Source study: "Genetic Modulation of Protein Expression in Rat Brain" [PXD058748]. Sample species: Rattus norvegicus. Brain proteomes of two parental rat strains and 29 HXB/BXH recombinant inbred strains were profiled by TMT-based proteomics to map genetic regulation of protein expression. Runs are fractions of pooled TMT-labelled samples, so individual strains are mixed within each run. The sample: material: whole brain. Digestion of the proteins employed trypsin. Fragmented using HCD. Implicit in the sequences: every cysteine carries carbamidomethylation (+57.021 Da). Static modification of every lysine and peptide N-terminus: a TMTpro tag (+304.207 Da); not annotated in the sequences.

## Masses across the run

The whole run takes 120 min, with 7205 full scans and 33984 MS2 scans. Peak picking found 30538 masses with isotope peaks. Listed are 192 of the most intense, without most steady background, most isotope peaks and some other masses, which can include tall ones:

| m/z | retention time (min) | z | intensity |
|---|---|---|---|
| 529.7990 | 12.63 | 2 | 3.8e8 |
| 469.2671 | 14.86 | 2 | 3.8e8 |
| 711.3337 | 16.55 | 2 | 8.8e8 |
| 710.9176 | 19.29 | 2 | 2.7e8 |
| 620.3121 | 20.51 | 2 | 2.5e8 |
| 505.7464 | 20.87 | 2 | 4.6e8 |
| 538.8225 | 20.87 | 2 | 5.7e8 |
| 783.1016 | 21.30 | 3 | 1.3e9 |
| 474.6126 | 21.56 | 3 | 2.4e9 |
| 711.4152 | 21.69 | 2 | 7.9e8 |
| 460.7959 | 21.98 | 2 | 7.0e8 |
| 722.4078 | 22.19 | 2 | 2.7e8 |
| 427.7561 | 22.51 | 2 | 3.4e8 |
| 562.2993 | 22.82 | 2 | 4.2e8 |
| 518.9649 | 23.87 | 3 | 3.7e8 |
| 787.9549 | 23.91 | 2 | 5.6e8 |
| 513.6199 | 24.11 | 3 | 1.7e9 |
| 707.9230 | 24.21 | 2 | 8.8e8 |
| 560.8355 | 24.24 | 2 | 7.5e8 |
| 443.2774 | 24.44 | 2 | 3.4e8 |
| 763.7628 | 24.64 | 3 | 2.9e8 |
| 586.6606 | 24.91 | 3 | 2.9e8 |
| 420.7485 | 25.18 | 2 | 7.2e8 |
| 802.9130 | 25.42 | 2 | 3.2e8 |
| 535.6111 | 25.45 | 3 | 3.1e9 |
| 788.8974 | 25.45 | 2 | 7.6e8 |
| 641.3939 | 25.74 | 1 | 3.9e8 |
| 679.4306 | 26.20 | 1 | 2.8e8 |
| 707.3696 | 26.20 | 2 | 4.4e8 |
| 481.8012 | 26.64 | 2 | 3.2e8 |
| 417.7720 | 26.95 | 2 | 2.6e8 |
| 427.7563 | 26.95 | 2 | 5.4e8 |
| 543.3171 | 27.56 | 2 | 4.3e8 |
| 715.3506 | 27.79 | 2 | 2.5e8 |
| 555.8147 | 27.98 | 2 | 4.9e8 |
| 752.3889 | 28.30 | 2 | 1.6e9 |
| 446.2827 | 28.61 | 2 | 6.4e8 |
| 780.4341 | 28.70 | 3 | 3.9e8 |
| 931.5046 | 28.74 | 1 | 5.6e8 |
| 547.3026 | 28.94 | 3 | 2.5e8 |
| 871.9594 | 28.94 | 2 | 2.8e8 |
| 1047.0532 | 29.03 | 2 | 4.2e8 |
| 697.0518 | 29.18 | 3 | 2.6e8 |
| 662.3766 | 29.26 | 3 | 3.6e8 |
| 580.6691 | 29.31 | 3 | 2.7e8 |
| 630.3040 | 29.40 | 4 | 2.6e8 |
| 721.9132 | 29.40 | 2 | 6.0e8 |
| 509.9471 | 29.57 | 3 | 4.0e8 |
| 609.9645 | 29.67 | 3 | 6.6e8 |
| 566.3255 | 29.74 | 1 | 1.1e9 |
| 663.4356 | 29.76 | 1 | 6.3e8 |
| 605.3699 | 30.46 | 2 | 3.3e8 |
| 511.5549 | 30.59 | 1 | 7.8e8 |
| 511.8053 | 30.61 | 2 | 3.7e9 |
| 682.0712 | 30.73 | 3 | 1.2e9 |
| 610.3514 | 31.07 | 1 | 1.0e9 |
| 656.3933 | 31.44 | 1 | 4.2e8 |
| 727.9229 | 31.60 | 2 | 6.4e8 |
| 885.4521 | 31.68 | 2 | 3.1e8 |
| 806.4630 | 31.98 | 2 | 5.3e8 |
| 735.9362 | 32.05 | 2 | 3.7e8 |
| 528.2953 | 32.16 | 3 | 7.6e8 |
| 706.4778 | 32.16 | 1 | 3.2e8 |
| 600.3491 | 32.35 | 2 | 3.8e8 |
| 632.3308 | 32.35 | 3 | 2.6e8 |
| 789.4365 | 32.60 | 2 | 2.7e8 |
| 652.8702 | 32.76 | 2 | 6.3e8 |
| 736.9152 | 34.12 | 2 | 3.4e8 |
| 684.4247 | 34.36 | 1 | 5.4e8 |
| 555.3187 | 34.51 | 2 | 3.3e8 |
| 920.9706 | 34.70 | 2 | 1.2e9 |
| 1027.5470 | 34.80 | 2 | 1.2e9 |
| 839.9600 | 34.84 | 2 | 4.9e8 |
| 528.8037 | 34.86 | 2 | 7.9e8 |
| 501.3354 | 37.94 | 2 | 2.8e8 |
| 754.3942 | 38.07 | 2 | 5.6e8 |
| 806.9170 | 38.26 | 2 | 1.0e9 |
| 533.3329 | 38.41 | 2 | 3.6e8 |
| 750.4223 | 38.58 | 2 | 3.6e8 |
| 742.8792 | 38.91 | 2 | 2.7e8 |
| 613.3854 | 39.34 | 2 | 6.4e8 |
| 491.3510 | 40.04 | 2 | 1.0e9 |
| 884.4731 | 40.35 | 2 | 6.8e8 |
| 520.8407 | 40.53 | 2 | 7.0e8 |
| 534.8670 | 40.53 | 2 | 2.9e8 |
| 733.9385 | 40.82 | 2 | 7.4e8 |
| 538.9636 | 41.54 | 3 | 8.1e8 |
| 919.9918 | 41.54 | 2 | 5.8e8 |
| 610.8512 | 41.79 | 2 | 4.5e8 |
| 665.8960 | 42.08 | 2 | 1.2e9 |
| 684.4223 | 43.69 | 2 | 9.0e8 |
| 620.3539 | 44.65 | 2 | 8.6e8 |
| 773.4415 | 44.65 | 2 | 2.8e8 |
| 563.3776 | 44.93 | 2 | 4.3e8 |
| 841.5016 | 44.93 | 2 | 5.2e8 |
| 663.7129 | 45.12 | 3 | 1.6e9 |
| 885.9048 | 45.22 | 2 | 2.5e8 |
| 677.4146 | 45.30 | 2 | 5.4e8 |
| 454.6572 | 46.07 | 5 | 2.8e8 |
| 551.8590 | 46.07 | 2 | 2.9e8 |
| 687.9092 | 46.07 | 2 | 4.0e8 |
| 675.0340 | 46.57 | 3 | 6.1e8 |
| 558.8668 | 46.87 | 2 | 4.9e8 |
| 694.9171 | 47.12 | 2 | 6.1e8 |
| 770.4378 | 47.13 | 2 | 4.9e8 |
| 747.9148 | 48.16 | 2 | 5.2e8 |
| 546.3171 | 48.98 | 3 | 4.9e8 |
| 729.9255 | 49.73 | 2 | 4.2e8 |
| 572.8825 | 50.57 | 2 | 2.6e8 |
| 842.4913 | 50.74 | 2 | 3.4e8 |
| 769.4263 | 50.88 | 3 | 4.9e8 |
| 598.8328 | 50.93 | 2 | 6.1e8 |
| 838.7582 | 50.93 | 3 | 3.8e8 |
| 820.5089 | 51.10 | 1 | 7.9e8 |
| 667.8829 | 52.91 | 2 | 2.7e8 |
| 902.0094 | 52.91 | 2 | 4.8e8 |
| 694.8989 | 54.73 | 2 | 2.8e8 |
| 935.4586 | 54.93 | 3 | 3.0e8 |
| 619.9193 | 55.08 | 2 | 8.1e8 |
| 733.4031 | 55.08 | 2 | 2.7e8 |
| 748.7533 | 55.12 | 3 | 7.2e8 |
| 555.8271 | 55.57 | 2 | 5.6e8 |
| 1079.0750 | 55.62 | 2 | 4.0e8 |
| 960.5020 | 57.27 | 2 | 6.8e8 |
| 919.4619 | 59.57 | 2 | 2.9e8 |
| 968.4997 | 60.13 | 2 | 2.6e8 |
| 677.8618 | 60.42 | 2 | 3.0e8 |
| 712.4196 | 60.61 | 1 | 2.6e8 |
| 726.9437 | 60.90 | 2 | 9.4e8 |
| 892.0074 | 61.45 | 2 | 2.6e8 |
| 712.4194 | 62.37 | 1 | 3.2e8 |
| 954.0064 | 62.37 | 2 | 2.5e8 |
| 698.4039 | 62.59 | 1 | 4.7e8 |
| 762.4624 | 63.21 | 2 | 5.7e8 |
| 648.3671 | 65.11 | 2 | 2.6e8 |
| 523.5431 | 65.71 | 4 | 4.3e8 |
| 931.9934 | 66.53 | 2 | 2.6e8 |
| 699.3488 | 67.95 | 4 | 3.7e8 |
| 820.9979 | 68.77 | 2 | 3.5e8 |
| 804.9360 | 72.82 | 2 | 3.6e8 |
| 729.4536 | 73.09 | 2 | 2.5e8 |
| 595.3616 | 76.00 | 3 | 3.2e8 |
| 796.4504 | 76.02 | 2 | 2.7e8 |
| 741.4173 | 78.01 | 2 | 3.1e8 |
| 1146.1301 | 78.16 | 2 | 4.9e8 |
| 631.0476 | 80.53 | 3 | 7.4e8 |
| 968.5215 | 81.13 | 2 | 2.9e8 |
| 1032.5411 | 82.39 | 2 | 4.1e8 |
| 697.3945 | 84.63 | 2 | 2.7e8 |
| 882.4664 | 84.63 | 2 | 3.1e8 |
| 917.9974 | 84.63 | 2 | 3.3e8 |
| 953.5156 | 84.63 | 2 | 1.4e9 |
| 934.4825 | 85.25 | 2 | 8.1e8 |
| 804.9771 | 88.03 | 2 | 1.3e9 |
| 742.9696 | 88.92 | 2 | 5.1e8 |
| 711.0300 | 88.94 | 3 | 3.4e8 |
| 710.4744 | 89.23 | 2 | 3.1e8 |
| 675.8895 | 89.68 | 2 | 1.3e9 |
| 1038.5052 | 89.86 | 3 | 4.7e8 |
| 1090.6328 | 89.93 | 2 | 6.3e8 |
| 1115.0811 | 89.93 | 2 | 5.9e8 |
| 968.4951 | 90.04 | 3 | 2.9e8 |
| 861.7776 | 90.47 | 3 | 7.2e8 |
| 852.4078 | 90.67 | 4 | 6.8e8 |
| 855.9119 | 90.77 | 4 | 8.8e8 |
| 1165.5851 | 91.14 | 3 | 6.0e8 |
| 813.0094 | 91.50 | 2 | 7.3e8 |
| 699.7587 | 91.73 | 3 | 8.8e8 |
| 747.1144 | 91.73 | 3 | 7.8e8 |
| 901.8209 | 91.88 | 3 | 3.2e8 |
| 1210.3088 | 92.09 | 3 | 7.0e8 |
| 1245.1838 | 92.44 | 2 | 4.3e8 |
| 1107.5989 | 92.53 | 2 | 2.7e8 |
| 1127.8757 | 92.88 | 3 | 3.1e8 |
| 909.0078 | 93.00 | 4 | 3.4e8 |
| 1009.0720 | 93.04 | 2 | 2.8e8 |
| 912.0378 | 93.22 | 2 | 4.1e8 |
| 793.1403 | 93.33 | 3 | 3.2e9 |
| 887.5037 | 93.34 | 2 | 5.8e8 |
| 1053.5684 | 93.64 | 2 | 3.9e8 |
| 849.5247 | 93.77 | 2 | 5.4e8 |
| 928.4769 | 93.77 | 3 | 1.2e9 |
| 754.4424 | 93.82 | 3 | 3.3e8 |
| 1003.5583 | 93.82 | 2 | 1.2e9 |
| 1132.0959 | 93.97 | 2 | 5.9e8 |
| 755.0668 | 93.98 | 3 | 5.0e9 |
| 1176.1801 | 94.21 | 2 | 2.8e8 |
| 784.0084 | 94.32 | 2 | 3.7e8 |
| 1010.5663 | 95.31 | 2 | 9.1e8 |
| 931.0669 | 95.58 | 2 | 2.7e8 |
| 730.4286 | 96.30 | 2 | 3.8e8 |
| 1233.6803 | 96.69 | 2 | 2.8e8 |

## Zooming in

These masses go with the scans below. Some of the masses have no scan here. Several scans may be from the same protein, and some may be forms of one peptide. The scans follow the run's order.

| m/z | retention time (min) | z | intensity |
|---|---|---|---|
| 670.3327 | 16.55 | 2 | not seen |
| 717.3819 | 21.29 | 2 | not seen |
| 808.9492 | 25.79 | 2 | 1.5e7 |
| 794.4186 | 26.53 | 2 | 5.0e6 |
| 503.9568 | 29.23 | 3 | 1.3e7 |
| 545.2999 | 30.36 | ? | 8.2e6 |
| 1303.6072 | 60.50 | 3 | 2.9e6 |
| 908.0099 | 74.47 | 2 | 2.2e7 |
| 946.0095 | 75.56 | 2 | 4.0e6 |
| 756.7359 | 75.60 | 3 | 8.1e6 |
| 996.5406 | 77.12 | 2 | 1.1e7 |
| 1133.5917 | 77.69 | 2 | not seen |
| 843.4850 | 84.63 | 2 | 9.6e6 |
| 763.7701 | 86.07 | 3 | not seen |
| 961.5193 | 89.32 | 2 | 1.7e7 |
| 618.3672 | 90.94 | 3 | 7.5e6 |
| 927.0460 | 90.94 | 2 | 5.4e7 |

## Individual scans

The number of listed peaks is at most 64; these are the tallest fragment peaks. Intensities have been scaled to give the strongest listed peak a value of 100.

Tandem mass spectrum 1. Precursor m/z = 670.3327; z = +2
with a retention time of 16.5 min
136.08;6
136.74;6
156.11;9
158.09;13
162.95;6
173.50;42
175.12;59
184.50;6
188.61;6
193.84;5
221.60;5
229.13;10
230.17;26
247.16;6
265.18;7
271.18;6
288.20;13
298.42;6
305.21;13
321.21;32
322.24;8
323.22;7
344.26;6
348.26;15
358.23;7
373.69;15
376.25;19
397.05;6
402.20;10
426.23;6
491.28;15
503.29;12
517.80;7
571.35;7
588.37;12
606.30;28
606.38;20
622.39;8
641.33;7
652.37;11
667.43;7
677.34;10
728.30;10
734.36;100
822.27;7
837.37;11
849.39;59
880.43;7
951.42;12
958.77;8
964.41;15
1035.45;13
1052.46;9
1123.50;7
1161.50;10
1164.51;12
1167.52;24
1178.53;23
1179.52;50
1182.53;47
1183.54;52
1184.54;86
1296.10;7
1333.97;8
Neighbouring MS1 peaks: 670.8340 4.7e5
Annotation:
y1	175.12
y2	288.20
y5	503.29
y7	734.36
y8	849.39
y9	964.41
b1	376.25
b2	491.28
b3	606.30
b4	677.34
b5	837.37
b7	951.42
b8	1052.46
y1-NH3	158.09
y2-NH3	271.18
a1	348.26
tag ion	305.21
What it could be:
- ADDACGGTLR [very high]
Protein: CUB and Sushi multiple domains 2 (Csmd2, A0ABK0LJ80)

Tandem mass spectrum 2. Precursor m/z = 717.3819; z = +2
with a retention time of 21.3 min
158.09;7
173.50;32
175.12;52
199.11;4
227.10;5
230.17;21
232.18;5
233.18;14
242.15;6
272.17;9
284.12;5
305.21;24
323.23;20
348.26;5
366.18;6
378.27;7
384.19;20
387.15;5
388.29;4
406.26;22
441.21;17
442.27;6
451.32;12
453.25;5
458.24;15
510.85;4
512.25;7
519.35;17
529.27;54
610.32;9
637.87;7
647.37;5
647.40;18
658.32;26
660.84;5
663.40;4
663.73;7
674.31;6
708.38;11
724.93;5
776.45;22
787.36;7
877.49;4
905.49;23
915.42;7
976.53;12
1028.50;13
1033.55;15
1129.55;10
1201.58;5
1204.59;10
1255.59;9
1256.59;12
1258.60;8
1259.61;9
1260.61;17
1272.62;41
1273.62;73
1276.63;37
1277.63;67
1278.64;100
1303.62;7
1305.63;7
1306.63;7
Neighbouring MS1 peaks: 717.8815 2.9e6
Annotation:
y1	175.12
y4	458.24
y5	529.27
y6	658.32
y7	787.36
y8	915.42
y9	1028.50
b1	406.26
b2	519.35
b3	647.40
b4	776.45
b5	905.49
b6	976.53
b7	1033.55
y1-NH3	158.09
y3-NH3	384.19
y4-NH3	441.21
y5-NH3	512.25
a1	378.27
a5	877.49
prec-H2O++	708.38
internal GPE	284.12
internal QEE	387.15
tag ion	305.21
What it could be:
- TLQEEAGPER [very high]
Protein: von Willebrand factor A domain-containing protein 1 (Vwa1, Q642A6)

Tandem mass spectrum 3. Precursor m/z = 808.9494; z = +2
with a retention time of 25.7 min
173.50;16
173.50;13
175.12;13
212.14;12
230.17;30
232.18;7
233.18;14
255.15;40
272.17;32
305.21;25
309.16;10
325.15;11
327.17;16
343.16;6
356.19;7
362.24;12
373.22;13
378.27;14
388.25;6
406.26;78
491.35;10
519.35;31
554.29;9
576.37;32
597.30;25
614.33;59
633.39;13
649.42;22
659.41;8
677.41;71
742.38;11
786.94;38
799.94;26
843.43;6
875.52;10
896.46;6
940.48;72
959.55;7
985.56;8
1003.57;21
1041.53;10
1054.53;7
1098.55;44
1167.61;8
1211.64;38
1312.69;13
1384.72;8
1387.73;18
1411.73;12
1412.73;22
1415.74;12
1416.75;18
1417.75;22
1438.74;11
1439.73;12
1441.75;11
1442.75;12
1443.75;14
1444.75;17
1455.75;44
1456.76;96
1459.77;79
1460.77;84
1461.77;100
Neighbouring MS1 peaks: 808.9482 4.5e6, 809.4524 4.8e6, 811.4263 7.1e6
Annotation:
y1	175.12
y2	272.17
y3	373.22
y6	614.33
y7	742.38
y8	843.43
y9	940.48
y10	1041.53
y11	1098.55
y12	1211.64
b1	406.26
b2	519.35
b3	576.37
b4	677.41
b6	875.52
b7	1003.57
y2-NH3	255.15
y3-NH3	356.19
y6-NH3	597.30
b4-H2O	659.41
b7-H2O	985.56
a1	378.27
a2	491.35
a4	649.42
prec-H2O++	799.94
internal PTQ-H2O	309.16
internal PTQ	327.17
internal PGST	343.16
tag ion	305.21
What it could be:
- TLGTPTQPGSTPR [very high]
Protein: Nucleoporin NUP35 (Nup35, Q68FY1)

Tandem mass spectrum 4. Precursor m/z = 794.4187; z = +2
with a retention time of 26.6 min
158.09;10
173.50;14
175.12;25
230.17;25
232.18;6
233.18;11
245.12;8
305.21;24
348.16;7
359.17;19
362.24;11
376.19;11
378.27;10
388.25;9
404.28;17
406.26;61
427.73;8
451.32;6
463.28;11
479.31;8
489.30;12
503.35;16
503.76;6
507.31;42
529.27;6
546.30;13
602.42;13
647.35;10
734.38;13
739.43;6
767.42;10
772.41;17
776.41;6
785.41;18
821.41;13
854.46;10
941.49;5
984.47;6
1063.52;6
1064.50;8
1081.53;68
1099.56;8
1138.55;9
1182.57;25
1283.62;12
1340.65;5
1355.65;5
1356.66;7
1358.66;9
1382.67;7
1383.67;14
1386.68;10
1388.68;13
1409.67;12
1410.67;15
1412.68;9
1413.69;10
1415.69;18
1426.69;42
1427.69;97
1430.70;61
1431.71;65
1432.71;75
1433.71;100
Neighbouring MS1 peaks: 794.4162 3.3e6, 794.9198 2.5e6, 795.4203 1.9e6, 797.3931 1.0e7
Annotation:
y1	175.12
y4	376.19
y6	546.30
y7	647.35
y8	734.38
y9	821.41
y10	984.47
y11	1081.53
y12	1182.57
b1	406.26
b2	507.31
b4	767.42
b5	854.46
b6	941.49
b8	1099.56
y1-NH3	158.09
y2-NH3	245.12
y4-NH3	359.17
y6-NH3	529.27
y11-H2O	1063.52
y11-NH3	1064.50
b2-H2O	489.30
a1	378.27
a2	479.31
a4	739.43
prec-H2O++	785.41
internal PYS	348.16
tag ion	305.21
What it could be:
- TTPYSSTGLGGSR [very high]
Protein: Phosphatase and actin regulator 2 (Phactr2, P62025)

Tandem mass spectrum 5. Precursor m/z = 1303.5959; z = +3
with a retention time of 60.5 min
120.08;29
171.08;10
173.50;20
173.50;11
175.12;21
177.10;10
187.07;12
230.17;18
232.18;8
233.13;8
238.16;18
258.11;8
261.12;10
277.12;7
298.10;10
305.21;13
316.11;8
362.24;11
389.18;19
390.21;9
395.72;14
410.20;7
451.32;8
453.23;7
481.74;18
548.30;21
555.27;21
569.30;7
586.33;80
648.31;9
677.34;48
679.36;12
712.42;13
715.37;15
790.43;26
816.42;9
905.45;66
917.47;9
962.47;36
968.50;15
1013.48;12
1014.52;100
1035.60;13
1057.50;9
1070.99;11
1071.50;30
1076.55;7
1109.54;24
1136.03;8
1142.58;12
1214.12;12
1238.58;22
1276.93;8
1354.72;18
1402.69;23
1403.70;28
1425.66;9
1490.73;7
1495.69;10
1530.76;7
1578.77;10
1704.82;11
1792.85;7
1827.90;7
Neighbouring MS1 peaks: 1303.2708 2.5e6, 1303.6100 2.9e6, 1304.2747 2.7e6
Annotation:
y1	175.12
y3	390.21
y5	586.33
y6	715.37
y7	816.42
y8	917.47
y9	1014.52
y10	1142.58
y12	1402.69
y16	1704.82
b1	362.24
b3	548.30
b4	677.34
b5	790.43
b6	905.45
b7	962.47
b8	1109.54
b9	1238.58
b12	1495.69
y5-NH3	569.30
internal GE	187.07
internal PY-CO	233.13
internal GEA	258.11
internal PY	261.12
internal FE	277.12
internal GEE-H2O	298.10
internal GEE	316.11
internal PYQ	389.18
imm. F	120.08
tag ion	305.21
y12 isotope	1403.70
What it could be:
- GGEELDGFEGEASSTSM(ox)ISGASSPYQPTTEPVSQR [very high]
Protein: CKLF-like MARVEL transmembrane domain containing 4 (Cmtm4, A0ABK0L8K2)

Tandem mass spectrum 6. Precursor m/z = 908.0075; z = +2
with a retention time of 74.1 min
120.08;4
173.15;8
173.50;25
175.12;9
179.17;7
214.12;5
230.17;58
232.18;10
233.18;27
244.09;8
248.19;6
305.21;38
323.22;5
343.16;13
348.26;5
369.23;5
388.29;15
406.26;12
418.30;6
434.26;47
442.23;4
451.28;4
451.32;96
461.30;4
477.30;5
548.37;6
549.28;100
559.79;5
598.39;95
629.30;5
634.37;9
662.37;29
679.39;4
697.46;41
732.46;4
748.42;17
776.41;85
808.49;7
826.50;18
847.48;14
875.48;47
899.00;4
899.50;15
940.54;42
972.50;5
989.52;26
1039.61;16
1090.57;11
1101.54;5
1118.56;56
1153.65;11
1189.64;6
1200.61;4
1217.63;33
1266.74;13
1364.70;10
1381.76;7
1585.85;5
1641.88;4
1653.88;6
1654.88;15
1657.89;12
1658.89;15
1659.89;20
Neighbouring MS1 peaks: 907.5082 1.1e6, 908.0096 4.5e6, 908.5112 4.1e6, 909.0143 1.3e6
Annotation:
y1	451.32
y2	598.39
y3	697.46
y4	826.50
y5	940.54
y6	1039.61
y7	1153.65
y8	1266.74
y9	1381.76
b1	434.26
b2	549.28
b3	662.37
b4	776.41
b5	875.48
b6	989.52
b7	1118.56
b8	1217.63
b9	1364.70
y4-H2O	808.49
b6-NH3	972.50
b7-NH3	1101.54
b8-NH3	1200.61
a1	406.26
a3	634.37
a4	748.42
a5	847.48
a7	1090.57
a8	1189.64
prec-H2O++	899.00
prec-NH3++	899.50
internal NV	214.12
internal NE	244.09
internal DLN	343.16
internal DLNV	442.23
imm. F	120.08
tag ion	305.21
What it could be:
- EDLNVNEVFK [very high]
Protein: Ras-related protein Rab-23 (Rab23, D3ZRM5)

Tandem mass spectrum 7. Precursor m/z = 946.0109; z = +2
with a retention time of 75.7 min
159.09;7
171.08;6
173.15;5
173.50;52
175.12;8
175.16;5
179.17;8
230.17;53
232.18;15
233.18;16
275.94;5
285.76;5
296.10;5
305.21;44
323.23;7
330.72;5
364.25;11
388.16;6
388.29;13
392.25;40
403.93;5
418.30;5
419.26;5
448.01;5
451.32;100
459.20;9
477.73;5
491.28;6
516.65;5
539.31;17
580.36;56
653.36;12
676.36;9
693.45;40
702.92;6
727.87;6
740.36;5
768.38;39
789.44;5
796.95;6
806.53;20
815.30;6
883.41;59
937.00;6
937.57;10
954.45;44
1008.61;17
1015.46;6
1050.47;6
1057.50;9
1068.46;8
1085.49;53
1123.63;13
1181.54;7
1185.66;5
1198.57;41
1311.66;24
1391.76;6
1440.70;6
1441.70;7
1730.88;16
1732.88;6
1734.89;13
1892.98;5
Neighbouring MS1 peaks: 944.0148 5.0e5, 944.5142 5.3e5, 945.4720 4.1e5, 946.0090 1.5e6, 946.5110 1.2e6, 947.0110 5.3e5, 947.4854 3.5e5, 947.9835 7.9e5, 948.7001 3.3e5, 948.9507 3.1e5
Annotation:
y1	451.32
y2	580.36
y3	693.45
y4	806.53
y5	937.57
y6	1008.61
y7	1123.63
b1	392.25
b2	539.31
b3	653.36
b4	768.38
b5	883.41
b6	954.45
b7	1085.49
b8	1198.57
b9	1311.66
b10	1440.70
b7-NH3	1068.46
b8-NH3	1181.54
a1	364.25
a7	1057.50
prec-H2O++	937.00
tag ion	305.21
b10 isotope	1441.70
What it could be:
- SFNDDAMLIEK [very high]
Protein: Methylcrotonoyl-CoA carboxylase subunit alpha, mitochondrial (Mccc1, Q5I0C3)

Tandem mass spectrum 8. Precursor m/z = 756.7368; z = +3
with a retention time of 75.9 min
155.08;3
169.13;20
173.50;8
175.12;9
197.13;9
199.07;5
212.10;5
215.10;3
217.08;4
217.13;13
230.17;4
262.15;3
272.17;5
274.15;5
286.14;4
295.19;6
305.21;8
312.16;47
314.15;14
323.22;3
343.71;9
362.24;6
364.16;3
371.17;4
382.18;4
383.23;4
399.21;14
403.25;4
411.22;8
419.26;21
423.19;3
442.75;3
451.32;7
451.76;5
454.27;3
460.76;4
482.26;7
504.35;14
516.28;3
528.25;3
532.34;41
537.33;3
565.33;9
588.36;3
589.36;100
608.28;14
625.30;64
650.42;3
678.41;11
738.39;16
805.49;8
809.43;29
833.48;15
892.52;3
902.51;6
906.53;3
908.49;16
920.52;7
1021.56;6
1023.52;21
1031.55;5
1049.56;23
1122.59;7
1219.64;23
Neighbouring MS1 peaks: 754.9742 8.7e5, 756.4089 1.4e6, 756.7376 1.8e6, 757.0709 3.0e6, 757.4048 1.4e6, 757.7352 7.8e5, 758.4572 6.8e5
Annotation:
y1	175.12
y2	262.15
y3	399.21
y4	528.25
y5	625.30
y6	738.39
y7	809.43
y8	908.49
y9	1023.52
y10	1122.59
y11	1219.64
b1	362.24
b2	419.26
b3	532.34
b4	589.36
b6	833.48
b7	920.52
b8	1049.56
y3-NH3	382.18
y5-NH3	608.28
b7-H2O	902.51
b8-H2O	1031.55
a3	504.35
a6	805.49
a7	892.52
a8	1021.56
internal GP	155.08
internal PV-CO	169.13
internal PV	197.13
internal SE-H2O	199.07
internal VD	215.10
internal SE	217.08
internal DVA	286.14
internal PVD	312.16
internal PEH	364.16
internal PVDV	411.22
internal PVDVA	482.26
tag ion	305.21
What it could be:
- GGIGPFSEPVDVAIPEHSR [very high]
Protein: Tyrosine-protein kinase Mer (Mertk, P57097)

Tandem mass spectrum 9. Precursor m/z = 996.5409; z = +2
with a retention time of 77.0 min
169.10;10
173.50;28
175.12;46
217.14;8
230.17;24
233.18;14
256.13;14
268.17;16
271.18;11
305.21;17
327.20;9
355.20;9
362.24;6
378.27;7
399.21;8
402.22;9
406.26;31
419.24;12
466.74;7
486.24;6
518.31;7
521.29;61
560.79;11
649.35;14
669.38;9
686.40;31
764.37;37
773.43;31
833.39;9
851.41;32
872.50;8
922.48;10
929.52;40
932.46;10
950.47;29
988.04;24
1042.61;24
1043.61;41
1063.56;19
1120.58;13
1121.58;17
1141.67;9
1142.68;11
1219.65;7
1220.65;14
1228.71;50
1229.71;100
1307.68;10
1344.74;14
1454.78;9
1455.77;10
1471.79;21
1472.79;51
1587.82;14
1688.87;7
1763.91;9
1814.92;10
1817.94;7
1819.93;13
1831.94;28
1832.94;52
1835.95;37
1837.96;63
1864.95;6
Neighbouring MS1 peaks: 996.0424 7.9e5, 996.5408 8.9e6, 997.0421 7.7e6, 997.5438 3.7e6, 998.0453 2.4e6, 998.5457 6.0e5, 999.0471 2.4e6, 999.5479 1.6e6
Annotation:
y1	175.12
y3	419.24
y4	518.31
y6	686.40
y7	773.43
y8	872.50
y9	929.52
y10	1042.61
y11	1141.67
y12	1228.71
y14	1471.79
b1	406.26
b2	521.29
b3	649.35
b4	764.37
b5	851.41
b6	950.47
b7	1063.56
b8	1120.58
b9	1219.65
y2-NH3	271.18
y3-NH3	402.22
y6-NH3	669.38
y14-NH3	1454.78
b5-H2O	833.39
b6-H2O	932.46
a1	378.27
a6	922.48
prec-NH3++	988.04
internal PA	169.10
internal SPA	256.13
internal PAV	268.17
internal VSPA	355.20
internal PAVM	399.21
tag ion	305.21
b8 isotope	1121.58
y11 isotope	1142.68
y14-NH3 isotope	1455.77
What it could be:
- TDQDSVIGVSPAVMIR [very high]
Protein: MAP kinase-activating death domain protein (Madd, O08873)

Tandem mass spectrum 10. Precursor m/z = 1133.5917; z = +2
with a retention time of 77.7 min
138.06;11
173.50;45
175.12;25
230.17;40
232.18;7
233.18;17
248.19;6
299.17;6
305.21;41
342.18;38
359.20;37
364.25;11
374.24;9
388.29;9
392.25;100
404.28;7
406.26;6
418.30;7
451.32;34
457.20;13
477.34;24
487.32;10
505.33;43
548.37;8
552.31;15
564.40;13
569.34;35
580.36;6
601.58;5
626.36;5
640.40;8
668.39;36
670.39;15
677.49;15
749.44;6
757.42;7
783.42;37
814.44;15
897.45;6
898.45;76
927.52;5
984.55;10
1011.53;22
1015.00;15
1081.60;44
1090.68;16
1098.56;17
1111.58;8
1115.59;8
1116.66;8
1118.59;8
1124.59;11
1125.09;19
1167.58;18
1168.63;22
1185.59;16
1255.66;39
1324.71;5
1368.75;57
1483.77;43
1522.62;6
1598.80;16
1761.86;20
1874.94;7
Annotation:
y1	175.12
y3	359.20
y5	569.34
y6	670.39
y7	757.42
y8	814.44
y9	927.52
y10	984.55
y11	1081.60
y12	1168.63
y13	1255.66
y14	1368.75
y15	1483.77
y16	1598.80
y17	1761.86
y18	1874.94
b1	392.25
b2	505.33
b3	668.39
b4	783.42
b5	898.45
b6	1011.53
b7	1098.56
b8	1185.59
y3-NH3	342.18
y5-NH3	552.31
b2-H2O	487.32
b8-H2O	1167.58
a1	364.25
a2	477.34
a3	640.40
prec-H2O++	1124.59
prec-NH3++	1125.09
tag ion	305.21
What it could be:
- SIYDDISSPGLGSTPLPSR [very high]
Protein: Nucleoporin NUP35 (Nup35, Q68FY1)

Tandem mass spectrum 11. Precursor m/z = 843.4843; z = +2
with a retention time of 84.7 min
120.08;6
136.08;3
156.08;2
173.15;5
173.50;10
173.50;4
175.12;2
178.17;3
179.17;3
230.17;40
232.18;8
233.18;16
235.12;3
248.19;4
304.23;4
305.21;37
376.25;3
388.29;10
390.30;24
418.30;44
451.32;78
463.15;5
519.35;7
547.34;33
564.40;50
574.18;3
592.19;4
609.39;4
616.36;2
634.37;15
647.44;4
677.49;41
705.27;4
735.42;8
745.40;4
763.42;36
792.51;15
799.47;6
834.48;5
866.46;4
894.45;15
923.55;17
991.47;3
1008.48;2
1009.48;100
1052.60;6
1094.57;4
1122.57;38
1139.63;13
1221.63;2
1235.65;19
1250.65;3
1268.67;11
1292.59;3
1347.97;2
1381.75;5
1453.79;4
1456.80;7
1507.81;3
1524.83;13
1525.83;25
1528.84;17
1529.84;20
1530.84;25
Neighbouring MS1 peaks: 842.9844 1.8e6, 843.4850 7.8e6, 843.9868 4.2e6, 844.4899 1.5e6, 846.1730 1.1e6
Annotation:
y1	451.32
y2	564.40
y3	677.49
y4	792.51
y5	923.55
y6	1052.60
y7	1139.63
y8	1268.67
b1	418.30
b2	547.34
b3	634.37
b4	763.42
b5	894.45
b6	1009.48
b7	1122.57
b8	1235.65
y8-H2O	1250.65
b3-H2O	616.36
b4-H2O	745.40
b6-H2O	991.47
a1	390.30
a2	519.35
a4	735.42
a5	866.46
a7	1094.57
prec-H2O++	834.48
internal SEMD	463.15
tag ion	305.21
What it could be:
- LESEMDILK [very high]
Protein: RAB11-binding protein RELCH (Relch, A0A8I5ZRA1)

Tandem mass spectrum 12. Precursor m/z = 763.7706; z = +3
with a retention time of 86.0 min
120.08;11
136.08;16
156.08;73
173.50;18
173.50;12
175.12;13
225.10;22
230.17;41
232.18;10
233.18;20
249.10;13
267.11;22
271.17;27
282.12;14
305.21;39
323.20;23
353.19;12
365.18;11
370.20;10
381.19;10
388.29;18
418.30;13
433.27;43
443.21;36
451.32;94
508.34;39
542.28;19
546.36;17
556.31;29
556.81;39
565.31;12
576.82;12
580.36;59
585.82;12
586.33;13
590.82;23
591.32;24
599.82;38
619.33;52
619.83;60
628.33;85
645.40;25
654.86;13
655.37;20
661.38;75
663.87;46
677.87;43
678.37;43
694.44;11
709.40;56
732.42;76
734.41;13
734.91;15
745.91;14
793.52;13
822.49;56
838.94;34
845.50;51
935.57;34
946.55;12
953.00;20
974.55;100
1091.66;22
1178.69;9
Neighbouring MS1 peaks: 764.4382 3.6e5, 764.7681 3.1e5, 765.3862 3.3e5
Annotation:
y1	451.32
y2	580.36
y3	709.40
y4	822.49
y5	935.57
y7	1091.66
y8	1178.69
b1	433.27
b2	546.36
b3	661.38
b4	732.42
b5	845.50
b6	974.55
b7++	556.31
b8++	599.82
b9++	628.33
b10++	677.87
b11++	734.41
b8-H2O++	590.82
b9-H2O++	619.33
a6	946.55
internal HS	225.10
internal EH-H2O	249.10
internal EH	267.11
internal HSG	282.12
internal HSGV	381.19
tag ion	305.21
b7++ isotope	556.81
b8-H2O++ isotope	591.32
b9-H2O++ isotope	619.83
b10++ isotope	678.37
b11++ isotope	734.91
What it could be:
- QLDALEHSGVLLEEK [very high]
Protein: MICAL-like protein 1 (Micall1, D3ZQL6)

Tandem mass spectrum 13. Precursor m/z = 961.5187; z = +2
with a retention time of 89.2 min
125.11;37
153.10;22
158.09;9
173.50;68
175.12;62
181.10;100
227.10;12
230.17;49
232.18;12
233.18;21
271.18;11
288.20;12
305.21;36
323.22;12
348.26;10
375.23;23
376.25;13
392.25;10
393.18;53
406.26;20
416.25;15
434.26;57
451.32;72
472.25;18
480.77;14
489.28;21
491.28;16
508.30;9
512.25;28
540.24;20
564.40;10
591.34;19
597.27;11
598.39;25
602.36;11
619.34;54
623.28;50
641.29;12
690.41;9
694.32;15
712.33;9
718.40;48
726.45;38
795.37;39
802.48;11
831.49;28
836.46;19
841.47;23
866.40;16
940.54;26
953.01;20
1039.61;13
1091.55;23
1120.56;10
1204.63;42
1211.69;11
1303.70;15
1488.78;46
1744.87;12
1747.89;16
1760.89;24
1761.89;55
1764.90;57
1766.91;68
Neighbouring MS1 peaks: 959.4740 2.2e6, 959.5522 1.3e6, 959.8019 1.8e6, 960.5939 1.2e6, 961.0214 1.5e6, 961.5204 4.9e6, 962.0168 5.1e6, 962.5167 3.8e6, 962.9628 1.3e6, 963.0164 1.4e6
Annotation:
y1	175.12
y2	288.20
y3	375.23
y4	489.28
y5	602.36
y7	802.48
y9	1091.55
y10	1204.63
y11	1303.70
y13	1488.78
b1	434.26
b2	491.28
b3	619.34
b4	718.40
b5	831.49
b7	1120.56
y1-NH3	158.09
y2-NH3	271.18
y4-NH3	472.25
a1	406.26
a3	591.34
a4	690.41
prec-NH3++	953.01
tag ion	305.21
What it could be:
- EGQVLECSLINSIR [very high]
Protein: 1-phosphatidylinositol 4,5-bisphosphate phosphodiesterase beta-4 (Plcb4, Q9QW07)

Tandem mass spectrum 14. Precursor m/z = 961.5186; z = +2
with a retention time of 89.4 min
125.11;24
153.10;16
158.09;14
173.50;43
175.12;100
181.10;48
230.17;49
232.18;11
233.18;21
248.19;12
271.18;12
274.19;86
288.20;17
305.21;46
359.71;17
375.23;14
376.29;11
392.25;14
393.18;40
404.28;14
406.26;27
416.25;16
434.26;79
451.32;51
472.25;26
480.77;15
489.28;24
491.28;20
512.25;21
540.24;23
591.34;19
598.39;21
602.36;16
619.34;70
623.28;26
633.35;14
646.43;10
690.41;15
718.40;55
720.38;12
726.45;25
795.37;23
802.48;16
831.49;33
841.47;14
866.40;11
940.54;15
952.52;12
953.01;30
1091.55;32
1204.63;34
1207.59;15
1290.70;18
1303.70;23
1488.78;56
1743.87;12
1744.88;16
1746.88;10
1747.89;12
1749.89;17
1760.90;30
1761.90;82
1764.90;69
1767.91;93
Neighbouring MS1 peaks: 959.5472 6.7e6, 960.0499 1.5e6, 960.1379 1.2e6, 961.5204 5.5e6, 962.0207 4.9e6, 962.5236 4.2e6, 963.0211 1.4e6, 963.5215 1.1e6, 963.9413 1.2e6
Same precursor as scan 13 and at about the same time. Shared peaks include that scan's y3, y4, y5, y7, y9, y10, y11 and y13.
Annotation:
y1	175.12
y2	288.20
y3	375.23
y4	489.28
y5	602.36
y7	802.48
y9	1091.55
y10	1204.63
y11	1303.70
y13	1488.78
b1	434.26
b2	491.28
b3	619.34
b4	718.40
b5	831.49
b8	1207.59
y1-NH3	158.09
y2-NH3	271.18
y4-NH3	472.25
a1	406.26
a3	591.34
a4	690.41
prec-H2O++	952.52
prec-NH3++	953.01
tag ion	305.21
What it could be:
- EGQVLECSLINSIR [very high]
Protein: 1-phosphatidylinositol 4,5-bisphosphate phosphodiesterase beta-4 (Plcb4, Q9QW07)

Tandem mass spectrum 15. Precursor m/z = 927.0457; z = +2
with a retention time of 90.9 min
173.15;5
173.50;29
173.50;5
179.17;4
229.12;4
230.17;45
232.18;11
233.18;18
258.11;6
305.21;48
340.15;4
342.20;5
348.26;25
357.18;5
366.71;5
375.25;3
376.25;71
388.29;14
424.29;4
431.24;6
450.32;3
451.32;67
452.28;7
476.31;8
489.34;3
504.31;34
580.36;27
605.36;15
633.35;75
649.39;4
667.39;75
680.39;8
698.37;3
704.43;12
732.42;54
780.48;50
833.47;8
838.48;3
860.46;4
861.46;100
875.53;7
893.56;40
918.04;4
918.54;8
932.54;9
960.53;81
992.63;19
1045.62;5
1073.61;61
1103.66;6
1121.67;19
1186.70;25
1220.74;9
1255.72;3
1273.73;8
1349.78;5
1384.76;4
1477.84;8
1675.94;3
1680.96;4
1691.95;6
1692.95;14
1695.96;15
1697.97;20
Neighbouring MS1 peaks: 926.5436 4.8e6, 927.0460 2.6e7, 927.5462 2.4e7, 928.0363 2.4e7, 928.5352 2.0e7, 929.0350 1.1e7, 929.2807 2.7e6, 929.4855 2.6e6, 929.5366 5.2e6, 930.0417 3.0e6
Annotation:
y1	451.32
y2	580.36
y3	667.39
y4	780.48
y5	893.56
y6	992.63
y7	1121.67
y8	1220.74
y9	1349.78
y10	1477.84
b1	376.25
b2	504.31
b3	633.35
b4	732.42
b5	861.46
b6	960.53
b7	1073.61
b8	1186.70
b9	1273.73
y3-H2O	649.39
y7-H2O	1103.66
b9-H2O	1255.72
b10-H2O	1384.76
a1	348.26
a2	476.31
a3	605.36
a4	704.43
a5	833.47
a6	932.54
a7	1045.62
prec-H2O++	918.04
prec-NH3++	918.54
internal EV	229.12
internal QE	258.11
internal EVL	342.20
internal QEV	357.18
tag ion	305.21
What it could be:
- AQEVEVLLSEK [very high]
Protein: GRIP1-associated protein 1 (Gripap1, Q9JHZ4)

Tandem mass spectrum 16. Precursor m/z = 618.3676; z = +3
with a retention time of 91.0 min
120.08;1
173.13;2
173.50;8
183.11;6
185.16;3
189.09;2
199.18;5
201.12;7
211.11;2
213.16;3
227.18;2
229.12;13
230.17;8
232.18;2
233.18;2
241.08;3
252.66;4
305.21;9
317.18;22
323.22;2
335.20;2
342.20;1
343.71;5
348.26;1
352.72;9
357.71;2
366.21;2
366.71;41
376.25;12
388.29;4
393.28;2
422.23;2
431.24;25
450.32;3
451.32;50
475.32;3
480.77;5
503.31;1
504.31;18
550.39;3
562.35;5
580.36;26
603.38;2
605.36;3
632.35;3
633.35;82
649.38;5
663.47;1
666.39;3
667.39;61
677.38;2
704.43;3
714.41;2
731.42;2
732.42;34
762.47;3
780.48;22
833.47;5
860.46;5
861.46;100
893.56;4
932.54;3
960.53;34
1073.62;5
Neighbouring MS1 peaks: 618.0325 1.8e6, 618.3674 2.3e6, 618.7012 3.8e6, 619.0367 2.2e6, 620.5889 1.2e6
The same neutral mass as scan 15, at another charge and at about the same time. Recurring here: that scan's b5, b6, b7, y1, y2, y3, y4 and y5.
Annotation:
y1	451.32
y2	580.36
y3	667.39
y4	780.48
y5	893.56
b1	376.25
b2	504.31
b3	633.35
b4	732.42
b5	861.46
b6	960.53
b7	1073.62
y2-H2O	562.35
y3-H2O	649.38
y4-H2O	762.47
y9-H2O++	666.39
b4-H2O	714.41
a1	348.26
a3	605.36
a4	704.43
a5	833.47
a6	932.54
internal LS-CO	173.13
internal LS-H2O	183.11
internal VL-CO	185.16
internal LL-CO	199.18
internal LS	201.12
internal EV-H2O	211.11
internal VL	213.16
internal LL	227.18
internal EV	229.12
internal EVL	342.20
tag ion	305.21
What it could be:
- AQEVEVLLSEK [very high]
Protein: GRIP1-associated protein 1 (Gripap1, Q9JHZ4)

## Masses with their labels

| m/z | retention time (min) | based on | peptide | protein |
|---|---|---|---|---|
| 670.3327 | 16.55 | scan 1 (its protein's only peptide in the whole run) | ADDACGGTLR | Csmd2 (rests on one peptide) |
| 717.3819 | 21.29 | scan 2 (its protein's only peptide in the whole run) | TLQEEAGPER | Vwa1 (rests on one peptide) |
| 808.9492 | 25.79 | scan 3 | TLGTPTQPGSTPR | Nup35 |
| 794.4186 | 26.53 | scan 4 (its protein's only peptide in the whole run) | TTPYSSTGLGGSR | Phactr2 (rests on one peptide) |
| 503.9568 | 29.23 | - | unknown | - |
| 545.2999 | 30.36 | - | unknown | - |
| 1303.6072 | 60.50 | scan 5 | GGEELDGFEGEASSTSM(ox)ISGASSPYQPTTEPVSQR | Cmtm4 |
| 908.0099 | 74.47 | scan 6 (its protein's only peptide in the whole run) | EDLNVNEVFK | Rab23 (rests on one peptide) |
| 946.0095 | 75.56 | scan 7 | SFNDDAMLIEK | Mccc1 |
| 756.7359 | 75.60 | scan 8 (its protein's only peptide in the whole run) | GGIGPFSEPVDVAIPEHSR | Mertk (rests on one peptide) |
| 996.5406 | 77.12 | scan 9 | TDQDSVIGVSPAVMIR | Madd |
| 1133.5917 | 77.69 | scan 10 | SIYDDISSPGLGSTPLPSR | Nup35 |
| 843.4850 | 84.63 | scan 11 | LESEMDILK | Relch |
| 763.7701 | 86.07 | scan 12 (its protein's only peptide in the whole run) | QLDALEHSGVLLEEK | Micall1 (rests on one peptide) |
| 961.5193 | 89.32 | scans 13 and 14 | EGQVLECSLINSIR | Plcb4 |
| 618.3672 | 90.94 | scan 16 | AQEVEVLLSEK | Gripap1 |
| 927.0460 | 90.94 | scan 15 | AQEVEVLLSEK | Gripap1 |

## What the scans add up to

- Scans 3 and 10: 2 peptides of Nucleoporin NUP35 (Nup35, Q68FY1). These scans cover residues 93-111 and 269-281 of its 325 residues.